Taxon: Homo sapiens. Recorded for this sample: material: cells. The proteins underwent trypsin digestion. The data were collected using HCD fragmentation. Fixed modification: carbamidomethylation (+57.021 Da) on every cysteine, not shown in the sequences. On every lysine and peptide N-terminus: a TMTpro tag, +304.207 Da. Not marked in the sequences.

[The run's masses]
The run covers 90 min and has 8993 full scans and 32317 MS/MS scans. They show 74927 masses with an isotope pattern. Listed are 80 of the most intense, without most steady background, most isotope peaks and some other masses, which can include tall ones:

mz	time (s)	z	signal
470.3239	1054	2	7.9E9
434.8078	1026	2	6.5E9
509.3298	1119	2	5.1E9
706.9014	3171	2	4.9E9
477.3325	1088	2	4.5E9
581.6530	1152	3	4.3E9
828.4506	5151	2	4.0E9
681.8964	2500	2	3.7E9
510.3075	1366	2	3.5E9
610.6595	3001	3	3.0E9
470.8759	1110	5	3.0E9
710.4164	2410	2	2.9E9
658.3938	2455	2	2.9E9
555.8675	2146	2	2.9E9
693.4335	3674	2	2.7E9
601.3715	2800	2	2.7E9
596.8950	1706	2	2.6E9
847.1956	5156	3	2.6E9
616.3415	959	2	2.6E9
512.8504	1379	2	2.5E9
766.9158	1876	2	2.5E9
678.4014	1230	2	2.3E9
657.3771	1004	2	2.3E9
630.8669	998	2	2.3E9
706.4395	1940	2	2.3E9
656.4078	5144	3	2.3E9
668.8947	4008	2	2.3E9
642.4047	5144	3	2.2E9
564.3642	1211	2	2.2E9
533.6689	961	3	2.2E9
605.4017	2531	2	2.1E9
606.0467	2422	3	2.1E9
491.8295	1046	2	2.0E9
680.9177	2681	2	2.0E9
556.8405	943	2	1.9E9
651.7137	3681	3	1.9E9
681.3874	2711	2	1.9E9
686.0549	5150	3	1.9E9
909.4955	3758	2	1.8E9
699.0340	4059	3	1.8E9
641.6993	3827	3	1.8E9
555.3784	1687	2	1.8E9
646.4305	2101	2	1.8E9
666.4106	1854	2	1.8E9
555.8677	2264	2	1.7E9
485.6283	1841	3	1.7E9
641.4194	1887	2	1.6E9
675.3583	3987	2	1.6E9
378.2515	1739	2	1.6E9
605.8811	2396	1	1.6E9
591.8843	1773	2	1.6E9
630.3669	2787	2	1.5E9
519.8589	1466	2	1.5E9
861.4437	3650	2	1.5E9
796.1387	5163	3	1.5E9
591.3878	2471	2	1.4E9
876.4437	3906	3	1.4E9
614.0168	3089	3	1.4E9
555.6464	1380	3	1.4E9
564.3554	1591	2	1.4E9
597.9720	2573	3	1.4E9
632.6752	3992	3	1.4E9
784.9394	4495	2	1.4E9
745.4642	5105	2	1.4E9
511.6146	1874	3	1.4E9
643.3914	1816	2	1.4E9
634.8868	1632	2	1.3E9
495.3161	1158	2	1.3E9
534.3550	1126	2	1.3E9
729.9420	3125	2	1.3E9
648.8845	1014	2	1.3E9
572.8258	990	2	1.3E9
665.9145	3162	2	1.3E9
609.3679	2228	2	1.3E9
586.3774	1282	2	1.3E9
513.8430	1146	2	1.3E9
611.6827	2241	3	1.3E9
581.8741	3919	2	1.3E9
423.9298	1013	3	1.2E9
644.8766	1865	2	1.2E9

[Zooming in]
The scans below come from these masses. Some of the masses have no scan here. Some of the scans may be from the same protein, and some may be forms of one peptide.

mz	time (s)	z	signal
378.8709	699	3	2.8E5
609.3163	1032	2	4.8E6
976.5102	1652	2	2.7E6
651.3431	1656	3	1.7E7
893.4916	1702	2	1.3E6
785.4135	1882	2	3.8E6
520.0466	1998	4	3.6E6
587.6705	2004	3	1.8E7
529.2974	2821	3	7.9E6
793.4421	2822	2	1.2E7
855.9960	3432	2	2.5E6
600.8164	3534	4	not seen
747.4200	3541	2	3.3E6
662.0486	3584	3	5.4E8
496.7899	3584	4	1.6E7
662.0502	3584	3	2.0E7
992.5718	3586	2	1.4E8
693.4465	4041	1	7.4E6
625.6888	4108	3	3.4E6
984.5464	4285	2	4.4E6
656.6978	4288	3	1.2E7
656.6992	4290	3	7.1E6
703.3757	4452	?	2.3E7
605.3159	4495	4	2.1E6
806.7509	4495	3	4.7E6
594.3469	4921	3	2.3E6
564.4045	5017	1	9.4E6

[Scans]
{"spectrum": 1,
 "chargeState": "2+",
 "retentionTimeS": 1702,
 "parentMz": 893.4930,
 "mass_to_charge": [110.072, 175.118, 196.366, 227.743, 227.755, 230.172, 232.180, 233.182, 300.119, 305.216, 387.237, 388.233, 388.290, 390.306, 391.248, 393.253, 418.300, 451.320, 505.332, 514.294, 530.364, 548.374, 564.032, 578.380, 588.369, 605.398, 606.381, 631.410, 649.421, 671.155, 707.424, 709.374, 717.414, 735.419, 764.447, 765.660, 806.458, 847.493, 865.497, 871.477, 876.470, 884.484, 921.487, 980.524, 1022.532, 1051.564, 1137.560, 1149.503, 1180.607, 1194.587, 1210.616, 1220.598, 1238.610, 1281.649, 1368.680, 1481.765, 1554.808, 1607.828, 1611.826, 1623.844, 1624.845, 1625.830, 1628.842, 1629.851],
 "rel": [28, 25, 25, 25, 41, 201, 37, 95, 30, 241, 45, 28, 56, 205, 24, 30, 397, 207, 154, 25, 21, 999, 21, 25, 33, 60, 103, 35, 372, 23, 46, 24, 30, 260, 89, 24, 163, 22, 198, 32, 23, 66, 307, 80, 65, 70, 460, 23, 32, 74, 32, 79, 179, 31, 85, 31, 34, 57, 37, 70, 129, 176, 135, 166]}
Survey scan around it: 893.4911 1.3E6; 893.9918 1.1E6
Match: LSTEADTDTPK, almost certain
Source protein: Histone-lysine N-methyltransferase SETD2 (SETD2, Q9BYW2)
Ion assignments: 305.216 [whole tag], 390.306 [a1], 418.300 [b1], 451.320 [y1], 505.332 [b2], 530.364 [y2-H2O], 548.374 [y2], 578.380 [a3], 588.369 [b3-H2O], 606.381 [b3], 631.410 [y3-H2O], 649.421 [y3], 707.424 [a4], 717.414 [b4-H2O], 735.419 [b4], 764.447 [y4], 806.458 [b5], 847.493 [y5-H2O], 865.497 [y5], 884.484 [p-H2O++], 921.487 [b6], 980.524 [y6], 1022.532 [b7], 1051.564 [y7], 1137.560 [b8], 1180.607 [y8], 1210.616 [a9], 1220.598 [b9-H2O], 1238.610 [b9], 1281.649 [y9], 1368.680 [y10]

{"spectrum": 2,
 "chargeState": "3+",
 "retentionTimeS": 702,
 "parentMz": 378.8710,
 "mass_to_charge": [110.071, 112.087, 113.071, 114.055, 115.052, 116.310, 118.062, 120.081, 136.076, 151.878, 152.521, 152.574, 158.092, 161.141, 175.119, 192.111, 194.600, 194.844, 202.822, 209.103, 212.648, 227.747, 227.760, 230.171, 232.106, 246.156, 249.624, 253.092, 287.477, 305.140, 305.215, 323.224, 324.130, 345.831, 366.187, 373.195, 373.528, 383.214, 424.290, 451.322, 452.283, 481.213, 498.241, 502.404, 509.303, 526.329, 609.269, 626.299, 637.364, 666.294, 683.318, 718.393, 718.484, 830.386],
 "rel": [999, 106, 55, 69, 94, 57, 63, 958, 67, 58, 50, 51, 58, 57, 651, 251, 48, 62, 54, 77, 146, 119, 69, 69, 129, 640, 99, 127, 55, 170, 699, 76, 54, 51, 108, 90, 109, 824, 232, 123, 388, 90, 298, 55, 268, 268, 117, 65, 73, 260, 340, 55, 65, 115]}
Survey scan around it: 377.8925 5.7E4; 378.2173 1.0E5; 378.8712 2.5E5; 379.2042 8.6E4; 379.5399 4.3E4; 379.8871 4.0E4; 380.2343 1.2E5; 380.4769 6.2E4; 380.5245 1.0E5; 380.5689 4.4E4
Match: FGQDHAR, almost certain
Source protein: DnaJ homolog subfamily C member 13 (DNAJC13, O75165)
Ion assignments: 110.071 [imm(H)], 112.087 [imm(R-NH3)], 120.081 [imm(F)], 158.092 [y1-NH3], 175.119 [y1], 192.111 [y3++], 209.103 [internal-HA], 246.156 [y2], 249.624 [y4++], 253.092 [internal-DH], 305.140 [y5-NH3++], 305.215 [whole tag], 324.130 [internal-DHA], 366.187 [y3-NH3], 373.195 [p-NH3+++], 373.528 [p-NH3+++ M+1], 383.214 [y3], 424.290 [a1], 452.283 [b1], 481.213 [y4-NH3], 498.241 [y4], 509.303 [b2], 609.269 [y5-NH3], 626.299 [y5], 637.364 [b3], 666.294 [y6-NH3], 683.318 [y6]

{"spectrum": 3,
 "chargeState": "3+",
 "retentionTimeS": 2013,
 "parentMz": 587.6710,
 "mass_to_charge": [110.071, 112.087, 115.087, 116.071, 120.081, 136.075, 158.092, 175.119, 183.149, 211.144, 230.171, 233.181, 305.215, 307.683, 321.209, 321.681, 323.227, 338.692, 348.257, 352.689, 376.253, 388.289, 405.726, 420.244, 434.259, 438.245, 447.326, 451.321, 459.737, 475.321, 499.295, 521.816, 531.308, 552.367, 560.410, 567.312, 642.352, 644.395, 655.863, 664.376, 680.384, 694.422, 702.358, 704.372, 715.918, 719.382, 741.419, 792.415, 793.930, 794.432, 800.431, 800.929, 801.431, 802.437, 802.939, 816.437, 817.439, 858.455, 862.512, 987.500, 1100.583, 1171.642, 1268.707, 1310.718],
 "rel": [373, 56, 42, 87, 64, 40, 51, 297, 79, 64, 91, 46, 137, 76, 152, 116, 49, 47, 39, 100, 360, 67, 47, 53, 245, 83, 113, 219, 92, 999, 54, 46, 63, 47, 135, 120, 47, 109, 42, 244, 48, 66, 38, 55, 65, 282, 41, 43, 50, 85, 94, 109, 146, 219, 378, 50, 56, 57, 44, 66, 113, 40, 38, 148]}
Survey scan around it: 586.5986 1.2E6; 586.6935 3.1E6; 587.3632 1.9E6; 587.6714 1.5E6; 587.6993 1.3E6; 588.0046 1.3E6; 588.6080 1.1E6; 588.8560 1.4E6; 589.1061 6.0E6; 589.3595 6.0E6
Match: EPILERPYGVQR, almost certain
Source protein: Cytosolic carboxypeptidase 1 (AGTPBP1, Q9UPW5)
Ion assignments: 112.087 [imm(R-NH3)], 136.075 [imm(Y)], 158.092 [y1-NH3], 175.119 [y1], 305.215 [whole tag], 434.259 [b1], 438.245 [y7++], 521.816 [b6++], 531.308 [b2], 644.395 [b3], 655.863 [y11-NH3++], 664.376 [y11++], 680.384 [b9++], 702.358 [y6-NH3], 719.382 [y6], 858.455 [y7-NH3], 987.500 [y8-NH3], 1100.583 [y9-NH3], 1310.718 [y11-NH3]

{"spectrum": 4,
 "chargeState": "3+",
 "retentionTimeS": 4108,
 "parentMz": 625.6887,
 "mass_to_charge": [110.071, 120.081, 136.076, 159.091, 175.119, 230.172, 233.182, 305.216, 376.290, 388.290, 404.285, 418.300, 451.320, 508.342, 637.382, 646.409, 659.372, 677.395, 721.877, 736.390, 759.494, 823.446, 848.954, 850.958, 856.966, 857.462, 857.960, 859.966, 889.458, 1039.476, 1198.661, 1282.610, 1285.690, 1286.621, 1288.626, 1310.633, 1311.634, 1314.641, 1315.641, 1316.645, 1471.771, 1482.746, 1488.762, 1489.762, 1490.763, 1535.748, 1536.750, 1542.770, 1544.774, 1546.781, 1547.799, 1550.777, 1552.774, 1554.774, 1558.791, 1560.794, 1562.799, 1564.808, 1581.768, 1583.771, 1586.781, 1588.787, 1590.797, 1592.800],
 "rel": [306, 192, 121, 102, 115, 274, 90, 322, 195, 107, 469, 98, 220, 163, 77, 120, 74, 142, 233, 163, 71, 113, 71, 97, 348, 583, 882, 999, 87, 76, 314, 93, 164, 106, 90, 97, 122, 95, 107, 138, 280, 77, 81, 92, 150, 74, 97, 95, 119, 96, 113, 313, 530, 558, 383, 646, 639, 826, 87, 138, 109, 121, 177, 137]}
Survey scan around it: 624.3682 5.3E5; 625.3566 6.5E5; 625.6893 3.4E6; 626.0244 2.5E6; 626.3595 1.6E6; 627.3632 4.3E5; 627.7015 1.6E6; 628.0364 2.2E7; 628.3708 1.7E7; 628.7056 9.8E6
Match: VWSPLVTEEGK + a sodium ion in place of a proton (+21.982 Da) (site open), highly likely
Source protein: PDZ and LIM domain protein 1 (PDLIM1, O00151)
Ion assignments: 159.091 [imm(W)], 305.216 [whole tag], 376.290 [a1], 404.285 [b1], 451.320 [y1], 508.342 [y2], 637.382 [y3], 677.395 [b3], 736.390 [y10++], 889.458 [y5], 1198.661 [y8], 1285.690 [y9], 1471.771 [y10]

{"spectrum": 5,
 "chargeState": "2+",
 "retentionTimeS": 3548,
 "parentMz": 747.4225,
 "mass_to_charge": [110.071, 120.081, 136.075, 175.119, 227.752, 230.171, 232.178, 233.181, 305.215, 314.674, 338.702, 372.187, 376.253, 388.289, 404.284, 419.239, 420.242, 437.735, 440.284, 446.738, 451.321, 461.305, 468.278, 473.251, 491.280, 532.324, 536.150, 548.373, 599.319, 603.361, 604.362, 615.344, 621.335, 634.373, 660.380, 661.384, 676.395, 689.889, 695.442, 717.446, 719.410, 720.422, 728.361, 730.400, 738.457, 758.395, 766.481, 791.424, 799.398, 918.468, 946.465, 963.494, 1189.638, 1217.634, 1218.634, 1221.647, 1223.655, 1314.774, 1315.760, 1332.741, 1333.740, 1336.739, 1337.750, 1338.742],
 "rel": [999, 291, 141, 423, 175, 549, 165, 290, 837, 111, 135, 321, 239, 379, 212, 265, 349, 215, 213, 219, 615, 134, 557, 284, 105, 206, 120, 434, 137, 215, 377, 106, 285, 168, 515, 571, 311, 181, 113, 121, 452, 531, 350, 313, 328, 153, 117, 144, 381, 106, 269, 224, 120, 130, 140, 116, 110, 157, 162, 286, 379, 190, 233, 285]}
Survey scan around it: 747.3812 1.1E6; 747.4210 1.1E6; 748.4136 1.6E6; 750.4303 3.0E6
Match: YMEAFKP, almost certain
Source protein: Importin subunit beta-1 (KPNB1, Q14974)
Ion assignments: 120.081 [imm(F)], 136.075 [imm(Y)], 305.215 [whole tag], 440.284 [a1], 468.278 [b1], 548.373 [y2], 599.319 [b2], 689.889 [b6++], 695.442 [y3], 728.361 [b3], 766.481 [y4], 799.398 [b4], 918.468 [a5], 946.465 [b5]

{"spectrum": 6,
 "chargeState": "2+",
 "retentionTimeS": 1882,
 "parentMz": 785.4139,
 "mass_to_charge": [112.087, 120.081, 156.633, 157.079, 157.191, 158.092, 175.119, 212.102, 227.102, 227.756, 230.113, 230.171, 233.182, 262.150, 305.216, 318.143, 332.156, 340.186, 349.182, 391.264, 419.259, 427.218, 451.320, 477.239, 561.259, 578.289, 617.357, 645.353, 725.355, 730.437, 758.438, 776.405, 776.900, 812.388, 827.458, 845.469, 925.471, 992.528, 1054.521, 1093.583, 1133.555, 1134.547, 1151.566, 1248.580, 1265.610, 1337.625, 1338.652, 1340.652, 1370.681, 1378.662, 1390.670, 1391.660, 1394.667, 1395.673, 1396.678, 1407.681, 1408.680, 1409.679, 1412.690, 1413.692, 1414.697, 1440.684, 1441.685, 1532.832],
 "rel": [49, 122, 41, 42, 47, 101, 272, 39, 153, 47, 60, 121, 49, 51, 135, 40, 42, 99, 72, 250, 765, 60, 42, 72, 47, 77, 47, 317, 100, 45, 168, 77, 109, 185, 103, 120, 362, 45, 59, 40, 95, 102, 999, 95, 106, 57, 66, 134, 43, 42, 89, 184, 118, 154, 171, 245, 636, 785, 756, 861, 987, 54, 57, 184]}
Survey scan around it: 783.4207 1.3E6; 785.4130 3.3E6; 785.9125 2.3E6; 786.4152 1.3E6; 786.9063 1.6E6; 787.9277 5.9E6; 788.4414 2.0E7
Match: NPEISFTQSSR, almost certain
Source protein: Histone-lysine N-methyltransferase SETD2 (SETD2, Q9BYW2)
Ion assignments: 112.087 [imm(R-NH3)], 120.081 [imm(F)], 158.092 [y1-NH3], 175.119 [y1], 212.102 [internal-TQ-H2O], 227.102 [internal-PE], 230.113 [internal-TQ], 262.150 [y2], 305.216 [whole tag], 332.156 [y3-NH3], 340.186 [internal-PEI], 349.182 [y3], 391.264 [a1], 419.259 [b1], 427.218 [internal-PEIS], 477.239 [y4], 561.259 [y5-NH3], 578.289 [y5], 617.357 [a3], 645.353 [b3], 725.355 [y6], 730.437 [a4], 758.438 [b4], 776.405 [p-H2O++], 776.900 [p-NH3++], 812.388 [y7], 827.458 [b5-H2O], 845.469 [b5], 925.471 [y8], 992.528 [b6], 1054.521 [y9], 1093.583 [b7], 1133.555 [y10-H2O], 1134.547 [y10-NH3], 1151.566 [y10]

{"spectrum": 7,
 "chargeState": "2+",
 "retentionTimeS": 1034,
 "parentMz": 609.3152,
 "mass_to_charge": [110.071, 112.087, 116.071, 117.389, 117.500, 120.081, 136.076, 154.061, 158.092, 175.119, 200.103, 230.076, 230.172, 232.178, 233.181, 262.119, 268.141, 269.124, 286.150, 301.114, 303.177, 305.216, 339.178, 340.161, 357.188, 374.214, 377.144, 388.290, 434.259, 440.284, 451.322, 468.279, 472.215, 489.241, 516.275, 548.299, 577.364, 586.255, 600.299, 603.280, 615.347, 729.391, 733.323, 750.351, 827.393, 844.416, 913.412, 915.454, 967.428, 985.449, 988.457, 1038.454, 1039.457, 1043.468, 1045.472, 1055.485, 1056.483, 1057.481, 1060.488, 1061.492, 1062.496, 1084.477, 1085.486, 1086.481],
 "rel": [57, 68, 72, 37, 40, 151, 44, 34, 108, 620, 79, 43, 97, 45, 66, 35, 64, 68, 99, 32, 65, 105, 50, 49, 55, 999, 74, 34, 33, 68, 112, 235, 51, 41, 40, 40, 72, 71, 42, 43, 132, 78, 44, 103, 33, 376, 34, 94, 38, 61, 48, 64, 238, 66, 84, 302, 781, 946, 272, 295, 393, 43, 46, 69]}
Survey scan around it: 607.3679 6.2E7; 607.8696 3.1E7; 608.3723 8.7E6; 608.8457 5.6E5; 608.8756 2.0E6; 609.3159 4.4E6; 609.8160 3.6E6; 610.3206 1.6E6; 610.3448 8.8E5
Match: YFNDAQR, almost certain
Source protein: Endoplasmic reticulum chaperone BiP (HSPA5, P11021)
Ion assignments: 112.087 [imm(R-NH3)], 120.081 [imm(F)], 136.076 [imm(Y)], 158.092 [y1-NH3], 175.119 [y1], 200.103 [internal-AQ], 230.076 [internal-ND], 262.119 [internal-FN], 286.150 [y2-NH3], 301.114 [internal-NDA], 303.177 [y2], 305.216 [whole tag], 357.188 [y3-NH3], 374.214 [y3], 377.144 [internal-FND], 440.284 [a1], 468.279 [b1], 472.215 [y4-NH3], 489.241 [y4], 586.255 [y5-NH3], 603.280 [y5], 615.347 [b2], 729.391 [b3], 733.323 [y6-NH3], 750.351 [y6], 827.393 [b4-NH3], 844.416 [b4], 915.454 [b5]

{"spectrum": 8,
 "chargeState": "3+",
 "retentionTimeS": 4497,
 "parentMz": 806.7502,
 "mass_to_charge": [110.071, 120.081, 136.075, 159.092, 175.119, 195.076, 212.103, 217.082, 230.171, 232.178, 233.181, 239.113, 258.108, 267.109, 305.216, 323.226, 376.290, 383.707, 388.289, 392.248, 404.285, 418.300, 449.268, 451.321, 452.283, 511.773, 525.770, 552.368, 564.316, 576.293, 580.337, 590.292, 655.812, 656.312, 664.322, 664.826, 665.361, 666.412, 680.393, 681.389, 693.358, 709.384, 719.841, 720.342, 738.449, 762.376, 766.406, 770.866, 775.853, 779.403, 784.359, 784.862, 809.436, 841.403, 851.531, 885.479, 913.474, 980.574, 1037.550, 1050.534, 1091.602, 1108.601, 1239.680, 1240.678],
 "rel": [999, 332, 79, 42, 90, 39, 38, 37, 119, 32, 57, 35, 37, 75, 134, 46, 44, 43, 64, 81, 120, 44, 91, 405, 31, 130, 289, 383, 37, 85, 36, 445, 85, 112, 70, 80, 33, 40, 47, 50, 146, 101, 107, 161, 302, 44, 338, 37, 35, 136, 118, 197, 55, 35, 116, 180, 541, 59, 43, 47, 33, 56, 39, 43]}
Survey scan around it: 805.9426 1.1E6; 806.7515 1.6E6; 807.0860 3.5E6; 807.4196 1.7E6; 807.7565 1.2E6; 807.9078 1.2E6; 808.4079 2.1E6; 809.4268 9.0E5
Match: SGPYGFHEMQELWTK, almost certain
Source protein: DnaJ homolog subfamily C member 13 (DNAJC13, O75165)
Ion assignments: 110.071 [imm(H)], 120.081 [imm(F)], 136.075 [imm(Y)], 159.092 [imm(W)], 239.113 [internal-HE-CO], 258.108 [internal-QE], 267.109 [internal-HE], 305.216 [whole tag], 392.248 [b1], 449.268 [b2], 451.321 [y1], 525.770 [b7++], 552.368 [y2], 590.292 [b8++], 655.812 [b9++], 656.312 [b9++ M+1], 681.389 [a4], 709.384 [b4], 719.841 [b10++], 720.342 [b10++ M+1], 738.449 [y3], 766.406 [b5], 775.853 [b11-NH3++], 784.359 [b11++], 784.862 [b11++ M+1], 851.531 [y4], 885.479 [a6], 913.474 [b6], 980.574 [y5], 1050.534 [b7], 1091.602 [y6-NH3], 1239.680 [y7], 1240.678 [y7 M+1]

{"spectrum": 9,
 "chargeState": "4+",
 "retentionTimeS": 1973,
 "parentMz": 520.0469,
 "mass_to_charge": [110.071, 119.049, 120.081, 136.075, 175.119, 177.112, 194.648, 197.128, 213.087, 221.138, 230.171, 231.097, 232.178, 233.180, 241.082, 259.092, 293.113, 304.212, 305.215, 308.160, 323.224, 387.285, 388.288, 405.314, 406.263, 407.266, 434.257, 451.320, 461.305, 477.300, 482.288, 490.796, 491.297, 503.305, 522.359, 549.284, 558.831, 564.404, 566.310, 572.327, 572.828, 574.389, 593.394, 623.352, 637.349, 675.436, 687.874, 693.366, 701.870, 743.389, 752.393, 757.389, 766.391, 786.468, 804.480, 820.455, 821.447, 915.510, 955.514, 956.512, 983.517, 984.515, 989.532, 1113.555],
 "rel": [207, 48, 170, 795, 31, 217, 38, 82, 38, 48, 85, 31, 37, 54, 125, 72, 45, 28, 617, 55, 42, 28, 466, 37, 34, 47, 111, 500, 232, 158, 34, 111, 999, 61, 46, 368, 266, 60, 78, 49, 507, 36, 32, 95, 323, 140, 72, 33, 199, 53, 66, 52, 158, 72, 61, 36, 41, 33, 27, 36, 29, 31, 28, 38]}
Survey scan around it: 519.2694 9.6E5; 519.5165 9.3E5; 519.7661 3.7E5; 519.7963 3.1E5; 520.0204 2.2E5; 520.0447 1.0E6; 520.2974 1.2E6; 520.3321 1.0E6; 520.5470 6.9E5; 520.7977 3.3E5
Match: EDKYEEE[Dehydrated]IK, highly likely
Source protein: Tropomyosin alpha-4 chain (TPM4, P67936) (or a close relative)
Ion assignments: 136.075 [imm(Y)], 213.087 [internal-EE[Dehydrated]-CO], 231.097 [internal-EE-CO], 241.082 [internal-EE[Dehydrated]], 259.092 [internal-EE], 293.113 [internal-YE], 305.215 [whole tag], 406.263 [a1], 434.257 [b1], 451.320 [y1], 482.288 [b3-H2O++], 491.297 [b3++], 549.284 [b2], 564.404 [y2], 572.828 [b4++], 637.349 [b5++], 675.436 [y3], 701.870 [b6++], 757.389 [b7++], 786.468 [y4-H2O], 804.480 [y4], 915.510 [y5-H2O]

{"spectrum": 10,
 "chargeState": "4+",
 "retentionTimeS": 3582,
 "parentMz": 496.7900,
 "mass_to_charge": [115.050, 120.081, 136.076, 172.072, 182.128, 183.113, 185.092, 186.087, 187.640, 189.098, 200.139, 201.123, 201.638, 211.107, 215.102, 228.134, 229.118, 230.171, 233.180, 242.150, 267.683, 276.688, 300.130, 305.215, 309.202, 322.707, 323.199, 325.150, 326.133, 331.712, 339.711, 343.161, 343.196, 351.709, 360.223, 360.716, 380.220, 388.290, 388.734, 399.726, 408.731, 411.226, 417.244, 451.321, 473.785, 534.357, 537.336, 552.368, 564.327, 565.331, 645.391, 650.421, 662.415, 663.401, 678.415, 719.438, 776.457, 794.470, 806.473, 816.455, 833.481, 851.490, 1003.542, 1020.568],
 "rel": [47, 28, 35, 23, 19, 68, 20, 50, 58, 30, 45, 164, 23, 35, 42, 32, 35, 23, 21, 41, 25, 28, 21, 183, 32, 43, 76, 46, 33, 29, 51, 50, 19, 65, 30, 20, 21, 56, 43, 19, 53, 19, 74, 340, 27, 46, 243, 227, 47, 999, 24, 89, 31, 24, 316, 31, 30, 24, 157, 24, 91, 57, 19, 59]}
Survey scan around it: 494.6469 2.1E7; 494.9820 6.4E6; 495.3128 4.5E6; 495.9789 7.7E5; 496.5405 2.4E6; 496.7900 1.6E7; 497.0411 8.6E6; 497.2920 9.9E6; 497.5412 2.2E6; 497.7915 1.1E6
Match: PYIQVDIGGGQTK, almost certain
Source protein: Endoplasmic reticulum chaperone BiP (HSPA5, P11021)
Ion assignments: 115.050 [internal-GG], 136.076 [imm(Y)], 172.072 [internal-GGG], 186.087 [internal-GQ], 200.139 [internal-QV-CO], 201.123 [internal-DI-CO], 215.102 [internal-VD], 228.134 [internal-QV], 229.118 [internal-DI], 242.150 [internal-IQ], 267.683 [y2-H2O++], 276.688 [y2++], 300.130 [internal-GGGQ], 305.215 [whole tag], 331.712 [y3-H2O++], 343.161 [internal-QVD], 360.223 [y4-H2O++], 360.716 [y4-NH3++], 388.734 [y5-H2O++], 417.244 [y6-H2O++], 451.321 [y1], 473.785 [y7-H2O++], 534.357 [y2-H2O], 537.336 [a2], 552.368 [y2], 565.331 [b2], 650.421 [a3], 662.415 [y3-H2O], 663.401 [y3-NH3], 678.415 [b3], 719.438 [y4-H2O], 776.457 [y5-H2O], 794.470 [y5], 806.473 [b4], 833.481 [y6-H2O], 851.490 [y6], 1003.542 [b6-NH3], 1020.568 [b6]

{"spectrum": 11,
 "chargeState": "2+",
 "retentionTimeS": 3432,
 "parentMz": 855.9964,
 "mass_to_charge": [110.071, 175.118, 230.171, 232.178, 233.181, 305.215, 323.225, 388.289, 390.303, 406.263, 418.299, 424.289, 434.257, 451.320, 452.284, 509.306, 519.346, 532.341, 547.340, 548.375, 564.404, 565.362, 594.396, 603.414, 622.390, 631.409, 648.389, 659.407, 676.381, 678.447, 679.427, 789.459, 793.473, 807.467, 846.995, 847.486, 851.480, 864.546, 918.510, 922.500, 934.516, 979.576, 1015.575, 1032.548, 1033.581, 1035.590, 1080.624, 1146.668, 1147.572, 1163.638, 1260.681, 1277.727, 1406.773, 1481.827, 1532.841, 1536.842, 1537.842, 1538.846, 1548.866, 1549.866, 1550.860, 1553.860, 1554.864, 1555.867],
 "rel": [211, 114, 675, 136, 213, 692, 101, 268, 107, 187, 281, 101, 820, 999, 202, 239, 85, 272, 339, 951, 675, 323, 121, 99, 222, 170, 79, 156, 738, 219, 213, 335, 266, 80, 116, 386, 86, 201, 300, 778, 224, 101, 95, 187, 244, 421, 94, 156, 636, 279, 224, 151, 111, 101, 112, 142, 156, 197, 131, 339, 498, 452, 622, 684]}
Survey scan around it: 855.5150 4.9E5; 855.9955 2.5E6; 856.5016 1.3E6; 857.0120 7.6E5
Match: EIELENDLK, almost certain
Source protein: Tubulin-specific chaperone E (TBCE, Q15813)
Ion assignments: 305.215 [whole tag], 406.263 [a1], 434.257 [b1], 451.320 [y1], 509.306 [y6-H2O++], 519.346 [a2], 547.340 [b2], 564.404 [y2], 648.389 [a3], 676.381 [b3], 679.427 [y3], 789.459 [b4], 793.473 [y4], 846.995 [p-H2O++], 847.486 [p-NH3++], 918.510 [b5], 922.500 [y5], 1032.548 [b6], 1035.590 [y6], 1147.572 [b7], 1260.681 [b8], 1277.727 [y8]

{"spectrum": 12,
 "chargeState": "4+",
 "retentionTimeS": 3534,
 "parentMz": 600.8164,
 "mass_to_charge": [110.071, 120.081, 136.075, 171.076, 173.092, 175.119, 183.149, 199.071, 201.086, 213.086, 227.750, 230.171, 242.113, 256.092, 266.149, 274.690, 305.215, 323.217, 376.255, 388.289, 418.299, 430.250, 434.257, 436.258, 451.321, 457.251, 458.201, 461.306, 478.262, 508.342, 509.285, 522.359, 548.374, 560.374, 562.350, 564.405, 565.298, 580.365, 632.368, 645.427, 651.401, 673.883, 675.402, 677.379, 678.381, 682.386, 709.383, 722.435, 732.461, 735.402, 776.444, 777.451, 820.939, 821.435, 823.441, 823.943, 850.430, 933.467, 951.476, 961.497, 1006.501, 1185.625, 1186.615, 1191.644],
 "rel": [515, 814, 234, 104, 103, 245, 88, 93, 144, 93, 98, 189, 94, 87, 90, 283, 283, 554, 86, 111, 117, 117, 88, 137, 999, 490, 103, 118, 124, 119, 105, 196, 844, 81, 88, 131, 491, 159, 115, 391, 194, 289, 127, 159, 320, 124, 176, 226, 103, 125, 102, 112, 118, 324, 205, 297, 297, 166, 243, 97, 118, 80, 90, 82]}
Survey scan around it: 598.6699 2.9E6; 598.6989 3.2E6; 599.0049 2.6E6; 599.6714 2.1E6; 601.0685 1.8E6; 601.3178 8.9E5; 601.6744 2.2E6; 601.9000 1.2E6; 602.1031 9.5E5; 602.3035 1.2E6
Match: MEIGDTLSTAEESSPPK, almost certain
Source protein: Histone-lysine N-methyltransferase SETD2 (SETD2, Q9BYW2)
Ion assignments: 274.690 [y2++], 305.215 [whole tag], 323.217 [y3++], 436.258 [b1], 451.321 [y1], 548.374 [y2], 565.298 [b2], 645.427 [y3], 678.381 [b3], 732.461 [y4], 735.402 [b4], 850.430 [b5], 933.467 [b6-H2O], 951.476 [b6]

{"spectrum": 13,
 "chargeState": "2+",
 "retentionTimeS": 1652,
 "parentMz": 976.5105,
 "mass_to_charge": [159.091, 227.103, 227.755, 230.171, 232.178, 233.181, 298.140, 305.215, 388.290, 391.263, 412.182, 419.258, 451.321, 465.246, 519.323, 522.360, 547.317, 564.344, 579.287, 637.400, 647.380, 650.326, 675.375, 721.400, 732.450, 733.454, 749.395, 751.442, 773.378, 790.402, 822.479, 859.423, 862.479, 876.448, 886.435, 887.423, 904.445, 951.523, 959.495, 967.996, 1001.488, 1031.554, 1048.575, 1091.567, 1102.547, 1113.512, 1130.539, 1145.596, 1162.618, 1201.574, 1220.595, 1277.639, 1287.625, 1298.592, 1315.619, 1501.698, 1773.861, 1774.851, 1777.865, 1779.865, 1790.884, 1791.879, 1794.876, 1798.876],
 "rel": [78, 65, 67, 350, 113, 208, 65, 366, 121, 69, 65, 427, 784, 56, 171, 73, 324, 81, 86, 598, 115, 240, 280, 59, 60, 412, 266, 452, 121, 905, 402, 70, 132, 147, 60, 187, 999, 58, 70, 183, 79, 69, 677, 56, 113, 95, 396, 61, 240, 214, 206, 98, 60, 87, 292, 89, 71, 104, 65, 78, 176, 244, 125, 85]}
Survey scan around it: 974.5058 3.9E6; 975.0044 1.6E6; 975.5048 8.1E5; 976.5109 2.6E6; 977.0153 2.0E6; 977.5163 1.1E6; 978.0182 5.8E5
Match: NQQDNPEANWK, almost certain
Source protein: DnaJ homolog subfamily C member 13 (DNAJC13, O75165)
Ion assignments: 159.091 [imm(W)], 227.103 [internal-PE], 298.140 [internal-PEA], 305.215 [whole tag], 391.263 [a1], 412.182 [internal-NPEA], 419.258 [b1], 451.321 [y1], 519.323 [a2], 547.317 [b2], 637.400 [y2], 647.380 [a3], 675.375 [b3], 751.442 [y3], 773.378 [b4-NH3], 790.402 [b4], 822.479 [y4], 876.448 [a5], 886.435 [b5-H2O], 887.423 [b5-NH3], 904.445 [b5], 951.523 [y5], 967.996 [p-NH3++], 1001.488 [b6], 1031.554 [y6-NH3], 1048.575 [y6], 1102.547 [a7], 1113.512 [b7-NH3], 1130.539 [b7], 1145.596 [y7-NH3], 1162.618 [y7], 1201.574 [b8], 1277.639 [y8], 1287.625 [a9], 1298.592 [b9-NH3], 1315.619 [b9], 1501.698 [b10]

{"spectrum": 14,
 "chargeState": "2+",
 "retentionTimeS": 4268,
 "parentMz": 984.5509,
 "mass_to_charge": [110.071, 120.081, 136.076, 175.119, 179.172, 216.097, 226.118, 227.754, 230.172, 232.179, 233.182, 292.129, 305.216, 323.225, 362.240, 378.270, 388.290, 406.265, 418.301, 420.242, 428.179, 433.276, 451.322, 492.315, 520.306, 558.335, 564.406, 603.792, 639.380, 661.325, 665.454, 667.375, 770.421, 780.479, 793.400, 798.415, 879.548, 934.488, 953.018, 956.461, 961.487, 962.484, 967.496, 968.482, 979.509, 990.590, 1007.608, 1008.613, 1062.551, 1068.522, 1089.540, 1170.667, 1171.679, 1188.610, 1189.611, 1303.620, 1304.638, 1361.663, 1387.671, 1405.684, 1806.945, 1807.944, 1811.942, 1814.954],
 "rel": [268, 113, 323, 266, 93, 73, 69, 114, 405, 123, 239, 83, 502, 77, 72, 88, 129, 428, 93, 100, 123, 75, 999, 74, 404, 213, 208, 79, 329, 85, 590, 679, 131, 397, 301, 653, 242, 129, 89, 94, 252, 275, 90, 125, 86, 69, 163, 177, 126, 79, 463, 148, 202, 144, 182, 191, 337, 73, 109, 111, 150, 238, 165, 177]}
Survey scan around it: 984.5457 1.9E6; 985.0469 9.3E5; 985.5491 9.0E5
Match: TNFMYQVDTLK, highly likely
Source protein: Leucine-rich repeat flightless-interacting protein 1 (LRRFIP1, Q32MZ4)
Ion assignments: 120.081 [imm(F)], 136.076 [imm(Y)], 292.129 [internal-YQ], 305.216 [whole tag], 378.270 [a1], 406.265 [b1], 451.322 [y1], 492.315 [a2], 520.306 [b2], 564.406 [y2], 639.380 [a3], 665.454 [y3], 667.375 [b3], 770.421 [a4], 780.479 [y4], 798.415 [b4], 879.548 [y5], 961.487 [b5], 962.484 [b5 M+1], 990.590 [y6-NH3], 1007.608 [y6], 1008.613 [y6 M+1], 1089.540 [b6], 1170.667 [y7], 1171.679 [y7 M+1], 1188.610 [b7], 1189.611 [b7 M+1]

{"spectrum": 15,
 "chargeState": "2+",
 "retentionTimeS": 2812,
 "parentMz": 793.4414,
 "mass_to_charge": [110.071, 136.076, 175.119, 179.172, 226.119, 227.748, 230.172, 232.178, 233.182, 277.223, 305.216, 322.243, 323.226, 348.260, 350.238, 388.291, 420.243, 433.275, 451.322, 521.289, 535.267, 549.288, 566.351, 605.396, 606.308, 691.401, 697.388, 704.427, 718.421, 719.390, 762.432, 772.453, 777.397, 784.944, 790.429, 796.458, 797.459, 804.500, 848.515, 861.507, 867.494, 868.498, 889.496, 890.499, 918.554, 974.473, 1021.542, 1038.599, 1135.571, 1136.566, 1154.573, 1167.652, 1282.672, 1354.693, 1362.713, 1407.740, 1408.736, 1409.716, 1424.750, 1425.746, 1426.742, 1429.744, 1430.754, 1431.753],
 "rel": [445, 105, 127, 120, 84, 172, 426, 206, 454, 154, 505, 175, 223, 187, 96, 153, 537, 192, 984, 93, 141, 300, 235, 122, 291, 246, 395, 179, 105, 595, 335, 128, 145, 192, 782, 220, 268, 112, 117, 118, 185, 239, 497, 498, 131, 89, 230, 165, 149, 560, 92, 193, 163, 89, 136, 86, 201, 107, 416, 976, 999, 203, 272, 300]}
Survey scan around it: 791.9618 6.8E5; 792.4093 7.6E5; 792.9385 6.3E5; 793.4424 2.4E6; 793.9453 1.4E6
Match: DEGLAVMDK, almost certain
Source protein: Aspartyl/asparaginyl beta-hydroxylase (ASPH, Q12797)
Ion assignments: 305.216 [whole tag], 420.243 [b1], 451.322 [y1], 521.289 [a2], 549.288 [b2], 566.351 [y2], 606.308 [b3], 691.401 [a4], 697.388 [y3], 719.390 [b4], 762.432 [a5], 790.429 [b5], 796.458 [y4], 861.507 [a6], 867.494 [y5], 889.496 [b6], 890.499 [b6 M+1], 1135.571 [b8]

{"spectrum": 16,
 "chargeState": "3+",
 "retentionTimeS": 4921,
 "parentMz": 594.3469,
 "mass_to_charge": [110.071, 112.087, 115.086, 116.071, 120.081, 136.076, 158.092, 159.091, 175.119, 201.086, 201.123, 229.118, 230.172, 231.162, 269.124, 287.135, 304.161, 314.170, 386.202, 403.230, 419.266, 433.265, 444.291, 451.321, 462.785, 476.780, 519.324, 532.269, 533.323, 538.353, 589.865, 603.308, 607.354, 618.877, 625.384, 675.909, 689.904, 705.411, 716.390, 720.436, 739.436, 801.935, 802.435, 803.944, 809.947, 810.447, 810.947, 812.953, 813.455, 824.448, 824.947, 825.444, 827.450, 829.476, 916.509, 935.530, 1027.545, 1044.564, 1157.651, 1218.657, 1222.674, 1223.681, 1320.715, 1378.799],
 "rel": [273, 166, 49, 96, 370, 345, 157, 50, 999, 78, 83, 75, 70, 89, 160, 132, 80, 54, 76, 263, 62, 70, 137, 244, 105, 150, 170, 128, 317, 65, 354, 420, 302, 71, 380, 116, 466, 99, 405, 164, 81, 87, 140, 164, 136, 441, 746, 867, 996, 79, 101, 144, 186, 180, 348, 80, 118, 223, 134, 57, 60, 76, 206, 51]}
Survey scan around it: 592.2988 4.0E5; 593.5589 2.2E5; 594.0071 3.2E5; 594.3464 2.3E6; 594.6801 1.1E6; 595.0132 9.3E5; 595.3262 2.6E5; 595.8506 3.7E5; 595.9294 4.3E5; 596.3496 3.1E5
Match: RYLQSLLAEVER, almost certain
Source protein: Luc7-like protein 3 (LUC7L3, O95232)
Ion assignments: 112.087 [imm(R-NH3)], 136.076 [imm(Y)], 158.092 [y1-NH3], 175.119 [y1], 201.086 [internal-AE], 201.123 [internal-SL], 229.118 [internal-EV], 231.162 [b1++], 287.135 [y2-NH3], 304.161 [y2], 314.170 [internal-LAE], 386.202 [y3-NH3], 403.230 [y3], 433.265 [b4++], 476.780 [b5++], 532.269 [y4], 533.323 [b6++], 589.865 [b7++], 603.308 [y5], 607.354 [b2-NH3], 625.384 [b8++], 689.904 [b9++], 716.390 [y6], 720.436 [b3-NH3], 739.436 [b10++], 829.476 [y7], 916.509 [y8], 935.530 [b5-NH3], 1027.545 [y9-NH3], 1044.564 [y9], 1157.651 [y10], 1320.715 [y11], 1378.799 [b9]

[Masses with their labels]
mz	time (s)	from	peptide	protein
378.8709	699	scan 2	FGQDHAR	DNAJC13
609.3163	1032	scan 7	YFNDAQR	HSPA5
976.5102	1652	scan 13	NQQDNPEANWK	DNAJC13
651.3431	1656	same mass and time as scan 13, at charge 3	NQQDNPEANWK	DNAJC13
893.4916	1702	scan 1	LSTEADTDTPK	SETD2
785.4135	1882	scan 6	NPEISFTQSSR	SETD2
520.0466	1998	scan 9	EDKYEEE[Dehydrated]IK	TPM4 (or a close relative)
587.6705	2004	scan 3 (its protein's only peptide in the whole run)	EPILERPYGVQR	AGTPBP1 (rests on one peptide)
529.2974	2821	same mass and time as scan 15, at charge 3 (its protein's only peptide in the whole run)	DEGLAVMDK	ASPH (rests on one peptide)
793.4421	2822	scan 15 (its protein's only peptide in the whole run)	DEGLAVMDK	ASPH (rests on one peptide)
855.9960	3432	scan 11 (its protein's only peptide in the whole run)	EIELENDLK	TBCE (rests on one peptide)
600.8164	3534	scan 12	MEIGDTLSTAEESSPPK	SETD2
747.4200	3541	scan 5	YMEAFKP	KPNB1
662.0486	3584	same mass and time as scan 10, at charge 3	PYIQVDIGGGQTK	HSPA5
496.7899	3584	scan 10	PYIQVDIGGGQTK	HSPA5
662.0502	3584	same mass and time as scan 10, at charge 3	PYIQVDIGGGQTK	HSPA5
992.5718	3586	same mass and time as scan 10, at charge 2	PYIQVDIGGGQTK	HSPA5
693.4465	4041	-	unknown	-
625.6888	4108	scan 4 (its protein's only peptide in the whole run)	VWSPLVTEEGK + a sodium ion in place of a proton (+21.982 Da) (site open)	PDLIM1 (rests on one peptide)
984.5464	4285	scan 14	TNFMYQVDTLK	LRRFIP1
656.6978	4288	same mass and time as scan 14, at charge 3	TNFMYQVDTLK	LRRFIP1
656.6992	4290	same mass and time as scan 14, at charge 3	TNFMYQVDTLK	LRRFIP1
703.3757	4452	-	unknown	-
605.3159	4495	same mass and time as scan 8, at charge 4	SGPYGFHEMQELWTK	DNAJC13
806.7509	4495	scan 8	SGPYGFHEMQELWTK	DNAJC13
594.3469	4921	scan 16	RYLQSLLAEVER	LUC7L3
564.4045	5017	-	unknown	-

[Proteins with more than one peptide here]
- Scans 1, 6 and 12: 3 peptides of Histone-lysine N-methyltransferase SETD2 (SETD2, Q9BYW2). These scans cover residues 118-134, 1140-1150 and 1864-1874 of its 2564 residues.
- Scans 2, 8 and 13: 3 peptides of DnaJ homolog subfamily C member 13 (DNAJC13, O75165). These scans cover residues 765-771, 986-1000 and 1952-1962 of its 2243 residues.
- Scans 7 and 10: 2 peptides of Endoplasmic reticulum chaperone BiP (HSPA5, P11021). These scans cover residues 126-138 and 175-181 of its 654 residues.